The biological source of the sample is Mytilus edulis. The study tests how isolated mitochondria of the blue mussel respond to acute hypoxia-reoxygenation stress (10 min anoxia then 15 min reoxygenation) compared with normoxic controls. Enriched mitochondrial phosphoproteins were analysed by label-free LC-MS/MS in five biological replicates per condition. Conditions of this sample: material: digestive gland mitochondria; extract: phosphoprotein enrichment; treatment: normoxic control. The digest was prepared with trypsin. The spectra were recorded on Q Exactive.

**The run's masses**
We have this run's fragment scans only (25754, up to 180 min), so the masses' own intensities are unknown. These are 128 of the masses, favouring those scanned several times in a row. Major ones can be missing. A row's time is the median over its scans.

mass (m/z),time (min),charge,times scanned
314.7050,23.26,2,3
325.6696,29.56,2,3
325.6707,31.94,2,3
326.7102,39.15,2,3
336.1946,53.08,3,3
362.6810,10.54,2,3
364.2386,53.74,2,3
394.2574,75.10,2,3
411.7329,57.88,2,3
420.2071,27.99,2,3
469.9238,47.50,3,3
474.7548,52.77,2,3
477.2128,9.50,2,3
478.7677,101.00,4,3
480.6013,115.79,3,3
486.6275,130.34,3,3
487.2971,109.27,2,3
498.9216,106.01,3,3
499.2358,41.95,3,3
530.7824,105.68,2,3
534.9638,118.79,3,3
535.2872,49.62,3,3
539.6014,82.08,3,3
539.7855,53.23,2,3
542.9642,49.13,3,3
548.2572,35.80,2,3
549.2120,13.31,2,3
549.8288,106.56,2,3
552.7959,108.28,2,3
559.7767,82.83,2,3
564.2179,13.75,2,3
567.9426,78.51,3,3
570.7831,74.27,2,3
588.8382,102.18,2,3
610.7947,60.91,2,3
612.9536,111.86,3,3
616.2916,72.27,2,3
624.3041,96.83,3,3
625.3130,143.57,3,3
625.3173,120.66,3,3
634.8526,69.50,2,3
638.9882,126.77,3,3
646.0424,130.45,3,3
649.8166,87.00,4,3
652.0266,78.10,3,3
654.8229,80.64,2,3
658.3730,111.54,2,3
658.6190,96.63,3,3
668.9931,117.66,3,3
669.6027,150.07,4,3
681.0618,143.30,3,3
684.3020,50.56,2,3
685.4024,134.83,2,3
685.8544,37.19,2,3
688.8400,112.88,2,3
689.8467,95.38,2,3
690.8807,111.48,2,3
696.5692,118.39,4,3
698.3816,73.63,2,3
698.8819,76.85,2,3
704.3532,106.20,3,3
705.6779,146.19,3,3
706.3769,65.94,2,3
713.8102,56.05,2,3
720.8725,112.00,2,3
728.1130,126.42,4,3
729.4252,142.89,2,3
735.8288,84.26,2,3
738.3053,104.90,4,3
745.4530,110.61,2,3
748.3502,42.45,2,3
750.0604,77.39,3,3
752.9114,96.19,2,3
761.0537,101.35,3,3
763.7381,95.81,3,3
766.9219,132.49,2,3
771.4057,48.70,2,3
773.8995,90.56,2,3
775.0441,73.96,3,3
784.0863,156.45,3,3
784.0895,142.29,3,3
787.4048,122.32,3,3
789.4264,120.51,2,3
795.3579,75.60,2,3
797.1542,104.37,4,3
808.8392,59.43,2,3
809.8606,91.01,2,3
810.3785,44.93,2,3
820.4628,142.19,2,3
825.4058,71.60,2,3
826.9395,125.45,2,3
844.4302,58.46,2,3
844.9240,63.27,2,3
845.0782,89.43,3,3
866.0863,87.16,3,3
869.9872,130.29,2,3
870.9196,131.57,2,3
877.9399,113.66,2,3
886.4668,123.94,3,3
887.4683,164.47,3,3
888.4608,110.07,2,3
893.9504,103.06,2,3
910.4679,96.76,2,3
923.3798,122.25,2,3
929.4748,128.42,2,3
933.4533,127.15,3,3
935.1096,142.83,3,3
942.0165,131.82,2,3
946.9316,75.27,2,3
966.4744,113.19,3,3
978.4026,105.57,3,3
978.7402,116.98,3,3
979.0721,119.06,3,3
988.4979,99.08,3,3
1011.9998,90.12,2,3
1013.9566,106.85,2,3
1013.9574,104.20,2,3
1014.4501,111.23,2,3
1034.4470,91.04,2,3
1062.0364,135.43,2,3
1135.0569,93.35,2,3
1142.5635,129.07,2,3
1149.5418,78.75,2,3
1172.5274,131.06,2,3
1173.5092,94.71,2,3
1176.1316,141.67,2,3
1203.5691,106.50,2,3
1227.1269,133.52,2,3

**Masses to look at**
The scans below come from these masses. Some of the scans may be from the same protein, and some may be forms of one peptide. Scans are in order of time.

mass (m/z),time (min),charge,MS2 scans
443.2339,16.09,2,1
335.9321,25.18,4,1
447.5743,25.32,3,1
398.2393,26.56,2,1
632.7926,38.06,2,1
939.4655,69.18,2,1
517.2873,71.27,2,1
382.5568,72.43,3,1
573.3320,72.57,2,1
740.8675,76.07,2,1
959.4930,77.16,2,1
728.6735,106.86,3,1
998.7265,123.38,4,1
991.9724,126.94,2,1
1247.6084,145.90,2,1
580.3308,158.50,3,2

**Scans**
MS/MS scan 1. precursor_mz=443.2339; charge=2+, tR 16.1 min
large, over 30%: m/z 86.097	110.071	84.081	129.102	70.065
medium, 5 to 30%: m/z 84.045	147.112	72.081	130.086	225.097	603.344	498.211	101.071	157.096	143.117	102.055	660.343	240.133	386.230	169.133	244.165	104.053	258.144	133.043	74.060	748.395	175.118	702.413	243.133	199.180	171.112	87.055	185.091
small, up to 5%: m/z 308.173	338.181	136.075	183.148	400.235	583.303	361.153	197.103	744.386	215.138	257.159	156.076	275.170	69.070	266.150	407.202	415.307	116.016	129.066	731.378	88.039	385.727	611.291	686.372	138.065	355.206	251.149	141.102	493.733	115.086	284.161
Identified fragments: Imm-Q-NH3 (84.045), Imm-K-NH3 (84.081), Imm-L/I (86.097), Imm-Q (101.071), Imm-H (110.071), y1-H2O+ (129.102), y1-NH3+ (130.086), Imm-C(cam) (133.043), y1+ (147.112), a2+ (197.103), b2+ (225.097), y2-H2O+ (257.159), y2-NH3+ (258.144), y2+ (275.170), b3+ (338.181), SLC[Carbamidomethyl] internal (361.153), b4+ (498.211), a5+ (583.303), b5+ (611.291), y6-NH3+ (731.378), y6+ (748.395)
ID: HSLC[Carbamidomethyl]LQK, probability 99%
Source protein: Exocyst complex component 5 (MEDL_61984, A0A8S3V1N5)

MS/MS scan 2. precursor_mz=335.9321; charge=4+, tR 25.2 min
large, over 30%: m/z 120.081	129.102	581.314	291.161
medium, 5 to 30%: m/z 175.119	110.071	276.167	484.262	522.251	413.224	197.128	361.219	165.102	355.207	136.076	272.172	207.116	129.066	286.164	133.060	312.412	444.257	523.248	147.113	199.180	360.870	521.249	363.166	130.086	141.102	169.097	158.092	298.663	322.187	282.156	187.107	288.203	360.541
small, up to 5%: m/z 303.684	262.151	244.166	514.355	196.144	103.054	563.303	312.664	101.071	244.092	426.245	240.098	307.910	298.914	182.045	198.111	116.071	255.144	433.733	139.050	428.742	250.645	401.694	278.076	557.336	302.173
Identified fragments: Imm-Q (101.071), Imm-H (110.071), Imm-F (120.081), PA-CO internal (141.102), y1-NH3+ (158.092), PA internal (169.097), y1+ (175.119), y3-H2O++ (198.111), y3++ (207.116), b2+ (244.092), y2+ (276.167), y5-H2O++ (282.156), y7+++ (286.164), y5++ (291.161), y6++ (355.207), y3+ (413.224), y7++ (428.742), FKPA internal (444.257), y4+ (484.262), y5-H2O+ (563.303), y5+ (581.314)
ID: DQQIFKPAHTR, probability 99%
Source protein: a variant or close relative of Phosphoinositide phospholipase C (MEDL_26994, A0A8S3RXM7)

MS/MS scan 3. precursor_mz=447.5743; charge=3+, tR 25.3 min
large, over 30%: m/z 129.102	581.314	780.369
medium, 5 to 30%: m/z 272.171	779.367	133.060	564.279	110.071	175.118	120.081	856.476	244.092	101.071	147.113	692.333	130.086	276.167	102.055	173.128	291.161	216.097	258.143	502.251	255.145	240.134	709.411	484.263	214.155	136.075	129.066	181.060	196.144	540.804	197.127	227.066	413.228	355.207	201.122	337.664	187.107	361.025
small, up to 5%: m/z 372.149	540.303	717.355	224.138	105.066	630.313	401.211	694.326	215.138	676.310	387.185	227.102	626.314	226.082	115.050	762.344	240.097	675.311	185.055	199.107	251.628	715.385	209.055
The same neutral mass as scan 2, at another charge and at about the same time. The peaks in common include scan 2's b2+, y1+, y2+, y3+, y4+, y5+, y5++ and y6++.
Identified fragments: Imm-Q (101.071), Imm-H (110.071), Imm-F (120.081), y1+ (175.118), a2+ (216.097), b2-H2O+ (226.082), b2-NH3+ (227.066), b2+ (244.092), y2+ (276.167), y5++ (291.161), y6++ (355.207), b3+ (372.149), y3+ (413.228), y4+ (484.263), y9-H2O++ (540.303), y9-NH3++ (540.804), y5+ (581.314), y6+ (709.411), y7+ (856.476)
ID: DQQIFKPAHTR, probability 99%
Source protein: a variant or close relative of Phosphoinositide phospholipase C (MEDL_26994, A0A8S3RXM7)

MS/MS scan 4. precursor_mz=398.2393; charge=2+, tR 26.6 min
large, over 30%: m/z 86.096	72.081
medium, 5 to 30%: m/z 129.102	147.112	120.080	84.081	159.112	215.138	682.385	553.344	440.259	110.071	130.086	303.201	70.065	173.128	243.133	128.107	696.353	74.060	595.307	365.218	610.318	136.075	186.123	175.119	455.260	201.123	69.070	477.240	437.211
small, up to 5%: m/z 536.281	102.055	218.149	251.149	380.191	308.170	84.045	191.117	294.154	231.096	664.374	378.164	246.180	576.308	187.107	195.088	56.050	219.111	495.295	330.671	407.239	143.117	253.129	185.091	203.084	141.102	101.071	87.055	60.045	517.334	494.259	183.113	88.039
Identified fragments: Imm-V (72.081), Imm-E-H2O (84.045), Imm-K-NH3 (84.081), Imm-L/I (86.096), Imm-E (102.055), Imm-H (110.071), y1-H2O+ (129.102), y1-NH3+ (130.086), y1+ (147.112), HG internal (195.088), a2+ (215.138), b2+ (243.133), y2+ (246.180), IH internal (251.149), HGV internal (294.154), y3+ (303.201), IHG internal (308.170), EIH internal (380.191), IHGV internal (407.239), EIHG internal (437.211), y4+ (440.259), y5+ (553.344), y6-H2O+ (664.374), y6+ (682.385)
ID: IEIHGVK, probability 99%
Source protein: Phosphoinositide phospholipase C (MEDL_26994, A0A8S3RXM7)

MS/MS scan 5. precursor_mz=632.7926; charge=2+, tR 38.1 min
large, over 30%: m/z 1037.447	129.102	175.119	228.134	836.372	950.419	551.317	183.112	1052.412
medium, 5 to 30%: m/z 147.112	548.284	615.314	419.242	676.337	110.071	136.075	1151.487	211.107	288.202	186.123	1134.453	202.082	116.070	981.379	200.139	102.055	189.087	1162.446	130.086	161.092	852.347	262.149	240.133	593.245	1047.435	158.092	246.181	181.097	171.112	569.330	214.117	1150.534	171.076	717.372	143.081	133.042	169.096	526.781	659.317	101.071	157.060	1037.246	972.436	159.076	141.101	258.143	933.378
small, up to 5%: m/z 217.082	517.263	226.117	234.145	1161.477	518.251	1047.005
Identified fragments: Imm-Q (101.071), Imm-E (102.055), Imm-C(cam) (133.042), y1-NH3+ (158.092), y1+ (175.119), a2+ (200.139), NS internal (202.082), b2-NH3+ (211.107), b2+ (228.134), y2+ (288.202), y3+ (419.242), y4+ (548.284), y5-NH3+ (659.317), y5+ (676.337), y6+ (836.372), y7+ (950.419), y8+ (1037.447), y9-NH3+ (1134.453), y9+ (1151.487)
ID: LNSNC[Carbamidomethyl]QEMIR, probability 99%
Source protein: Transmembrane protein 214 (MEDL_34575, A0A8S3SJX2)

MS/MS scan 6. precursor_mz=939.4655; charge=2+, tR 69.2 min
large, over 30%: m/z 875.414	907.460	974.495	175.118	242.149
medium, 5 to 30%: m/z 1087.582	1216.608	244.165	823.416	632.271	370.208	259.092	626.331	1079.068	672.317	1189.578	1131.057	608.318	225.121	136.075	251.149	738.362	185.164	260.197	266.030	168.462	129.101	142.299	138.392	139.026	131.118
Identified fragments: y1-H2O+ (129.101), Imm-Y (136.075), b2-NH3+ (225.121), b2+ (242.149), y2+ (244.165), EE internal (259.092), b3+ (370.208), y8+ (875.414), y9+ (974.495), y10+ (1087.582), y11+ (1216.608)
ID: LQQYEELVSTNTNNPK, probability 90%
Source protein: Transmembrane protein 214 (MEDL_34575, A0A8S3SJX2)

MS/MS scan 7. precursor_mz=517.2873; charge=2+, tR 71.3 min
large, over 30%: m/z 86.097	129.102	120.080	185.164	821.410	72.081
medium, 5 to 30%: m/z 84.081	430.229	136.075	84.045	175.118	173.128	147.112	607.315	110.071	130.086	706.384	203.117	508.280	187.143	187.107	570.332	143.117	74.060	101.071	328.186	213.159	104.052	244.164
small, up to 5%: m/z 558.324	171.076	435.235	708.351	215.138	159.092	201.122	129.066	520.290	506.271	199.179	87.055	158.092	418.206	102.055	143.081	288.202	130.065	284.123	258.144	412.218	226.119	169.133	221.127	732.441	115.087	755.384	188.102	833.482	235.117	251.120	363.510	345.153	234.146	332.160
Identified fragments: Imm-V (72.081), Imm-T (74.060), Imm-L/I (86.097), Imm-Y (136.075), y1-NH3+ (158.092), VT-CO internal (173.128), y1+ (175.118), a2+ (185.164), VT internal (201.122), b2+ (213.159), b3+ (328.186), APY internal (332.160), y3-NH3+ (418.206), y3+ (435.235), y4+ (506.271), p-H2O++ (508.280), y5+ (607.315), y6+ (706.384), y7+ (821.410)
ID: LVDVTAPYR, probability 99%
Source protein: Transmembrane protein 214 (MEDL_34575, A0A8S3SJX2)

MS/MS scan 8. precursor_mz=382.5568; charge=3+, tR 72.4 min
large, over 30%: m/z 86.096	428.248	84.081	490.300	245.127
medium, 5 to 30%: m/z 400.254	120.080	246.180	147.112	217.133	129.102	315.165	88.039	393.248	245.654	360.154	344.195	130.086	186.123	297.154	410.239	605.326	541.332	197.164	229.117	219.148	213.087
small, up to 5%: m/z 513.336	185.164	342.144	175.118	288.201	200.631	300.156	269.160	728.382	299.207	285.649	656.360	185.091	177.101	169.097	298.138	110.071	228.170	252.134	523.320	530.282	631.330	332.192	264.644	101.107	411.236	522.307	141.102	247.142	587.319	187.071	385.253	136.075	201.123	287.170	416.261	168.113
Identified fragments: Imm-K-NH3 (84.081), Imm-L/I (86.096), Imm-D (88.039), a1+ (101.107), Imm-F (120.080), y1-H2O+ (129.102), y1-NH3+ (130.086), y1+ (147.112), b2-H2O+ (168.113), b2-NH3+ (169.097), DP-CO internal (185.091), b2+ (186.123), GE internal (187.071), ID-CO internal (201.123), DP internal (213.087), PF-CO internal (217.133), FV-CO internal (219.148), y2-H2O+ (228.170), ID internal (229.117), PF internal (245.127), y4++ (245.654), y2+ (246.180), FV internal (247.142), a3+ (287.170), b3-H2O+ (297.154), b3-NH3+ (298.138), GEI internal (300.156), b3+ (315.165), PFV internal (344.195), DPF internal (360.154), y3+ (393.248), a4+ (400.254), b4-H2O+ (410.239), b4+ (428.248), y4+ (490.300), a5+ (513.336), b5-H2O+ (523.320), b5+ (541.332), y5-H2O+ (587.319), y5+ (605.326), b6+ (656.360)
ID: KGEIIDPFVK, probability 99%
Source protein: Phosphoinositide phospholipase C (MEDL_26994, A0A8S3RXM7)

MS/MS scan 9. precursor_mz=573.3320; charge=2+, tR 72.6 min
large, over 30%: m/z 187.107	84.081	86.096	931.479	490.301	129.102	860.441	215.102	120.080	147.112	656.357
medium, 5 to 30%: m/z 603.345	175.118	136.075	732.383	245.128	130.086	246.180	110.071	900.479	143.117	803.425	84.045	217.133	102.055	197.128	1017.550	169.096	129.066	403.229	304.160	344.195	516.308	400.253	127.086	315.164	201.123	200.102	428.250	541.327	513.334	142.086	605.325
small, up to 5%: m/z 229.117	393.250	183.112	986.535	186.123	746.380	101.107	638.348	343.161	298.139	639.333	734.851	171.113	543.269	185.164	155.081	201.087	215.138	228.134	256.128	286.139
Same neutral mass as scan 8, in a different charge state and at about the same time. The peaks in common include scan 8's b4+, b5+, b6+, y1+, y2+, y3+, y4+ and y5+.
Identified fragments: Imm-E-H2O (84.045), Imm-K-NH3 (84.081), Imm-L/I (86.096), a1+ (101.107), Imm-E (102.055), Imm-F (120.080), y1-H2O+ (129.102), y1-NH3+ (130.086), y1+ (147.112), b2-NH3+ (169.096), b2+ (186.123), y2+ (246.180), b3-NH3+ (298.139), b3+ (315.164), PFV internal (344.195), y3+ (393.250), a4+ (400.253), b4+ (428.250), y4+ (490.301), a5+ (513.334), b5+ (541.327), y5+ (605.325), b6-H2O+ (638.348), b6-NH3+ (639.333), b6+ (656.357), b8+ (900.479), y9+ (1017.550)
ID: KGEIIDPFVK, probability 99%
Source protein: Phosphoinositide phospholipase C (MEDL_26994, A0A8S3RXM7)

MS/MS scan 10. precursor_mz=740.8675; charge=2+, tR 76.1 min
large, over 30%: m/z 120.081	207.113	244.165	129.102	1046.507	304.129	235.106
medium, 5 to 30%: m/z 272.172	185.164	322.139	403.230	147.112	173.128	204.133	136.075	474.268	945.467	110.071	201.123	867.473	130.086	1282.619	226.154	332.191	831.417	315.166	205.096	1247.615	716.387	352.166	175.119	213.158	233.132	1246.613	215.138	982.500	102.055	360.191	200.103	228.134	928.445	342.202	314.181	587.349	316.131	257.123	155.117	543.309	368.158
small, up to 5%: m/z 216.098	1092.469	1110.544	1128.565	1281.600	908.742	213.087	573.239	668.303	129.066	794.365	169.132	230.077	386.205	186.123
Identified fragments: Imm-E (102.055), Imm-F (120.081), y1-H2O+ (129.102), y1-NH3+ (130.086), y1+ (147.112), SI-CO internal (173.128), y2-H2O+ (186.123), AQ internal (200.103), SI internal (201.123), y2+ (204.133), a2+ (207.113), IT internal (215.138), TN internal (216.098), ND internal (230.077), b2+ (235.106), AQG internal (257.123), b3-H2O+ (304.129), y3-H2O+ (314.181), y3-NH3+ (315.166), b3+ (322.139), y3+ (332.191), y4-NH3+ (386.205), y4+ (403.230), y5+ (474.268), y6+ (587.349), y7+ (716.387), y8+ (831.417), y9+ (945.467), y10+ (1046.507), y12+ (1246.613)
ID: SFSITNDELAAQGK, probability 99%
Source protein: Transmembrane protein 214 (MEDL_34575, A0A8S3SJX2)

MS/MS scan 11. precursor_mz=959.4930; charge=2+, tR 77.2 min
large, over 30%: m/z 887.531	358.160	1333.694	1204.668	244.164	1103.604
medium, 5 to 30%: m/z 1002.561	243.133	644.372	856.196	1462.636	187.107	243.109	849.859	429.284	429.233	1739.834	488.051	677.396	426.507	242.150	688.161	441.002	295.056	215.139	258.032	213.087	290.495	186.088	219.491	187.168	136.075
Identified fragments: DP internal (213.087), a2+ (215.139), b2+ (243.133), y2+ (244.164), b3+ (358.160), y4+ (429.284), PLFTGK internal (644.372), y6+ (677.396), y8+ (887.531), y9+ (1002.561), y10+ (1103.604), y12+ (1333.694)
ID: LEDVQETTDPLFTGKPK, probability 99%
Source protein: Transmembrane protein 214 (MEDL_34575, A0A8S3SJX2)

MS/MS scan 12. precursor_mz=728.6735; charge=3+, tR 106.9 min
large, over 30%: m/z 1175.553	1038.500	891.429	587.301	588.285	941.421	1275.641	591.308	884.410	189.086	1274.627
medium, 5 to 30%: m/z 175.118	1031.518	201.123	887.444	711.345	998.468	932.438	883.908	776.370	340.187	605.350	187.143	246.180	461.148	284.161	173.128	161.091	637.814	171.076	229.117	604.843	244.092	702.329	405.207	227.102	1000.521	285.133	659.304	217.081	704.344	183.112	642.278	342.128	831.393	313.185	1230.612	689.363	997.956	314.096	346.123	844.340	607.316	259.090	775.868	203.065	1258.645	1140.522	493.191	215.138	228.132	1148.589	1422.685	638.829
Identified fragments: a2+ (161.091), b2-H2O+ (171.076), VT-CO internal (173.128), y1+ (175.118), VT-H2O internal (183.112), TL-CO internal (187.143), b2+ (189.086), VT internal (201.123), DS internal (203.065), TL internal (215.138), SE internal (217.081), LD internal (229.117), EE internal (259.090), b3-H2O+ (284.161), HF internal (285.133), SEE internal (346.123), y3+ (405.207), DSEE internal (461.148), SEEF internal (493.191), y9++ (588.285), y5+ (591.308), y10++ (637.814), y11++ (711.345), y12++ (775.868), y12++ isotope (776.370), y13-H2O++ (831.393), y14++ (883.908), y14++ isotope (884.410), y7+ (891.429), y15++ (941.421), y16++ (997.956), y8+ (1038.500), y9+ (1175.553), y10+ (1274.627), y10+ isotope (1275.641)
ID: STLDSEEFVHFYHSVTER at M+1, probability 99%
Source protein: Phosphoinositide phospholipase C (MEDL_26994, A0A8S3RXM7)

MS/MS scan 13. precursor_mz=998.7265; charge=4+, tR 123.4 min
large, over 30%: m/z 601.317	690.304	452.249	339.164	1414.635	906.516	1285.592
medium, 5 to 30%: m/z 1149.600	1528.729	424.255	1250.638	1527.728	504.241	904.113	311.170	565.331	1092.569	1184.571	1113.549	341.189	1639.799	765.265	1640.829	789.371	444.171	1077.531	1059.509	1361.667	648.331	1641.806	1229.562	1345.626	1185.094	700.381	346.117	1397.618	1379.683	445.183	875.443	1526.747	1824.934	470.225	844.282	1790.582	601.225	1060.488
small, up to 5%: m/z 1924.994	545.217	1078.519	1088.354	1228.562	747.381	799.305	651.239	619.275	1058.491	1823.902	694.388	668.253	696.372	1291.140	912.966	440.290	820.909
Identified fragments: y3+ (341.189), GC[Carbamidomethyl]Q internal (346.117), VGC[Carbamidomethyl]Q internal (445.183), LNFQ[Deamidated] internal (504.241), PM[Oxidation]WN internal (545.217), b6+ (668.253), y6+ (696.372), b7-NH3+ (765.265), y15++ (820.909), y8+ (906.516), y17++ (912.966), y10+ (1092.569), y11+ (1149.600), y22++ (1184.571), y12+ (1250.638), y24++ (1291.140), y13-H2O+ (1361.667), y13+ (1379.683), y14+ (1526.747), y15+ (1640.829), y17+ (1824.934)
ID: TDSSNYNPTPM[Oxidation]WNVGC[Carbamidomethyl]QVVALNFQ[Deamidated]TGGEPLQLNHGK at M+1, probability 85%
Source protein: Phosphoinositide phospholipase C (MEDL_26994, A0A8S3RXM7)

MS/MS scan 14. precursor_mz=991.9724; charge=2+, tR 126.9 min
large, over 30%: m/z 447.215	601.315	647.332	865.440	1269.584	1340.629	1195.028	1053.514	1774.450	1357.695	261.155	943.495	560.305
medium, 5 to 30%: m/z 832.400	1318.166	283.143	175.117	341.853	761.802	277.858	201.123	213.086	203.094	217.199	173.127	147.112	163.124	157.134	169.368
Identified fragments: y1+ (147.112), SI-CO internal (173.127), SI internal (201.123), y2+ (261.155), y4+ (447.215), y5+ (560.305), y6+ (647.332), y8+ (865.440), y10+ (1053.514), y12+ (1269.584), y13+ (1340.629)
ID: GIEETLATDGMFASIGENK, probability 99%
Source protein: Phosphoinositide phospholipase C (MEDL_26994, A0A8S3RXM7)

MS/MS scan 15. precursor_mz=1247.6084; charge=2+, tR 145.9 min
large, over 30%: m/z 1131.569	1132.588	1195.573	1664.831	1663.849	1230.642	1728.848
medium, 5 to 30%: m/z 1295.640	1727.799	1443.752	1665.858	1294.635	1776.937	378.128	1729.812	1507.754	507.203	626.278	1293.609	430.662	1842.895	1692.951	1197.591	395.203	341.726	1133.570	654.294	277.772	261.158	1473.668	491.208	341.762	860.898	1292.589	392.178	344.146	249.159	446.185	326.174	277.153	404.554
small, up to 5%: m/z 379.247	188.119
Identified fragments: a2+ (249.159), b2+ (277.153), b3+ (392.178), y3+ (395.203), b4+ (507.203), y10-CH4SO+ (1131.569), y10+ (1195.573), y11-CH4SO+ (1230.642), y11+ (1294.635), y13-CH4SO+ (1443.752), y13+ (1507.754), b16+ (1842.895)
ID: YLDDFIGYNVVPVLSM[Oxidation]QEGYR, probability 90%
Source protein: Phosphoinositide phospholipase C (MEDL_26994, A0A8S3RXM7)

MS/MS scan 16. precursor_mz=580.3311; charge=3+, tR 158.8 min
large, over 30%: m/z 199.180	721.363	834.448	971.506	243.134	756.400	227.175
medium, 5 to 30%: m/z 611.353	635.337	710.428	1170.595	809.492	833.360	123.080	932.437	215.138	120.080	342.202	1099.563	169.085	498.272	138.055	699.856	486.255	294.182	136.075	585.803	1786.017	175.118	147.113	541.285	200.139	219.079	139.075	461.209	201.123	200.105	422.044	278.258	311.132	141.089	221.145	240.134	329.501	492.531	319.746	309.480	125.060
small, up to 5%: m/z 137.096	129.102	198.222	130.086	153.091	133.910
Identified fragments: none
ID: unidentified
Part of the spectrum fits: AM[Oxidation]IEKDEVVVIGFFK (3+), giving y1+ (147.113), b2+ (219.079), y2+ (294.182), b4+ (461.209), y4+ (498.272), y5+ (611.353), y6+ (710.428), y7+ (809.492), b8+ (932.437)

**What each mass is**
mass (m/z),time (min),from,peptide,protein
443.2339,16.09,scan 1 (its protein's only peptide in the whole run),HSLC[Carbamidomethyl]LQK,Exocyst complex component 5 (A0A8S3V1N5) (rests on one peptide)
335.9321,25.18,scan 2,DQQIFKPAHTR,a variant or close relative of Phosphoinositide phospholipase C (A0A8S3RXM7)
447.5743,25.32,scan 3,DQQIFKPAHTR,a variant or close relative of Phosphoinositide phospholipase C (A0A8S3RXM7)
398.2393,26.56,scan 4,IEIHGVK,Phosphoinositide phospholipase C (A0A8S3RXM7)
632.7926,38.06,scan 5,LNSNC[Carbamidomethyl]QEMIR,Transmembrane protein 214 (A0A8S3SJX2)
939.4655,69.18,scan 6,LQQYEELVSTNTNNPK,Transmembrane protein 214 (A0A8S3SJX2)
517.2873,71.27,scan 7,LVDVTAPYR,Transmembrane protein 214 (A0A8S3SJX2)
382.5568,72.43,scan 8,KGEIIDPFVK,Phosphoinositide phospholipase C (A0A8S3RXM7)
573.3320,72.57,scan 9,KGEIIDPFVK,Phosphoinositide phospholipase C (A0A8S3RXM7)
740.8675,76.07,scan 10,SFSITNDELAAQGK,Transmembrane protein 214 (A0A8S3SJX2)
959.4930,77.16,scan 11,LEDVQETTDPLFTGKPK,Transmembrane protein 214 (A0A8S3SJX2)
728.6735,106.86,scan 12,STLDSEEFVHFYHSVTER at M+1,Phosphoinositide phospholipase C (A0A8S3RXM7)
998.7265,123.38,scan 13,TDSSNYNPTPM[Oxidation]WNVGC[Carbamidomethyl]QVVALNFQ[Deamidated]TGGEPLQLNHGK at M+1,Phosphoinositide phospholipase C (A0A8S3RXM7)
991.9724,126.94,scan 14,GIEETLATDGMFASIGENK,Phosphoinositide phospholipase C (A0A8S3RXM7)
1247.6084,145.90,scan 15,YLDDFIGYNVVPVLSM[Oxidation]QEGYR,Phosphoinositide phospholipase C (A0A8S3RXM7)
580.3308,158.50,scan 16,unknown,-

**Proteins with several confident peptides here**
- Scans 2, 3, 4, 8, 9, 12, 13, 14 and 15: 7 peptides of Phosphoinositide phospholipase C (MEDL_26994, A0A8S3RXM7) or of its close relatives.
- Scans 5, 6, 7, 10 and 11: 5 peptides of Transmembrane protein 214 (MEDL_34575, A0A8S3SJX2). These scans cover residues 146-162, 169-178, 231-246, 434-447 and 568-576 of its 678 residues.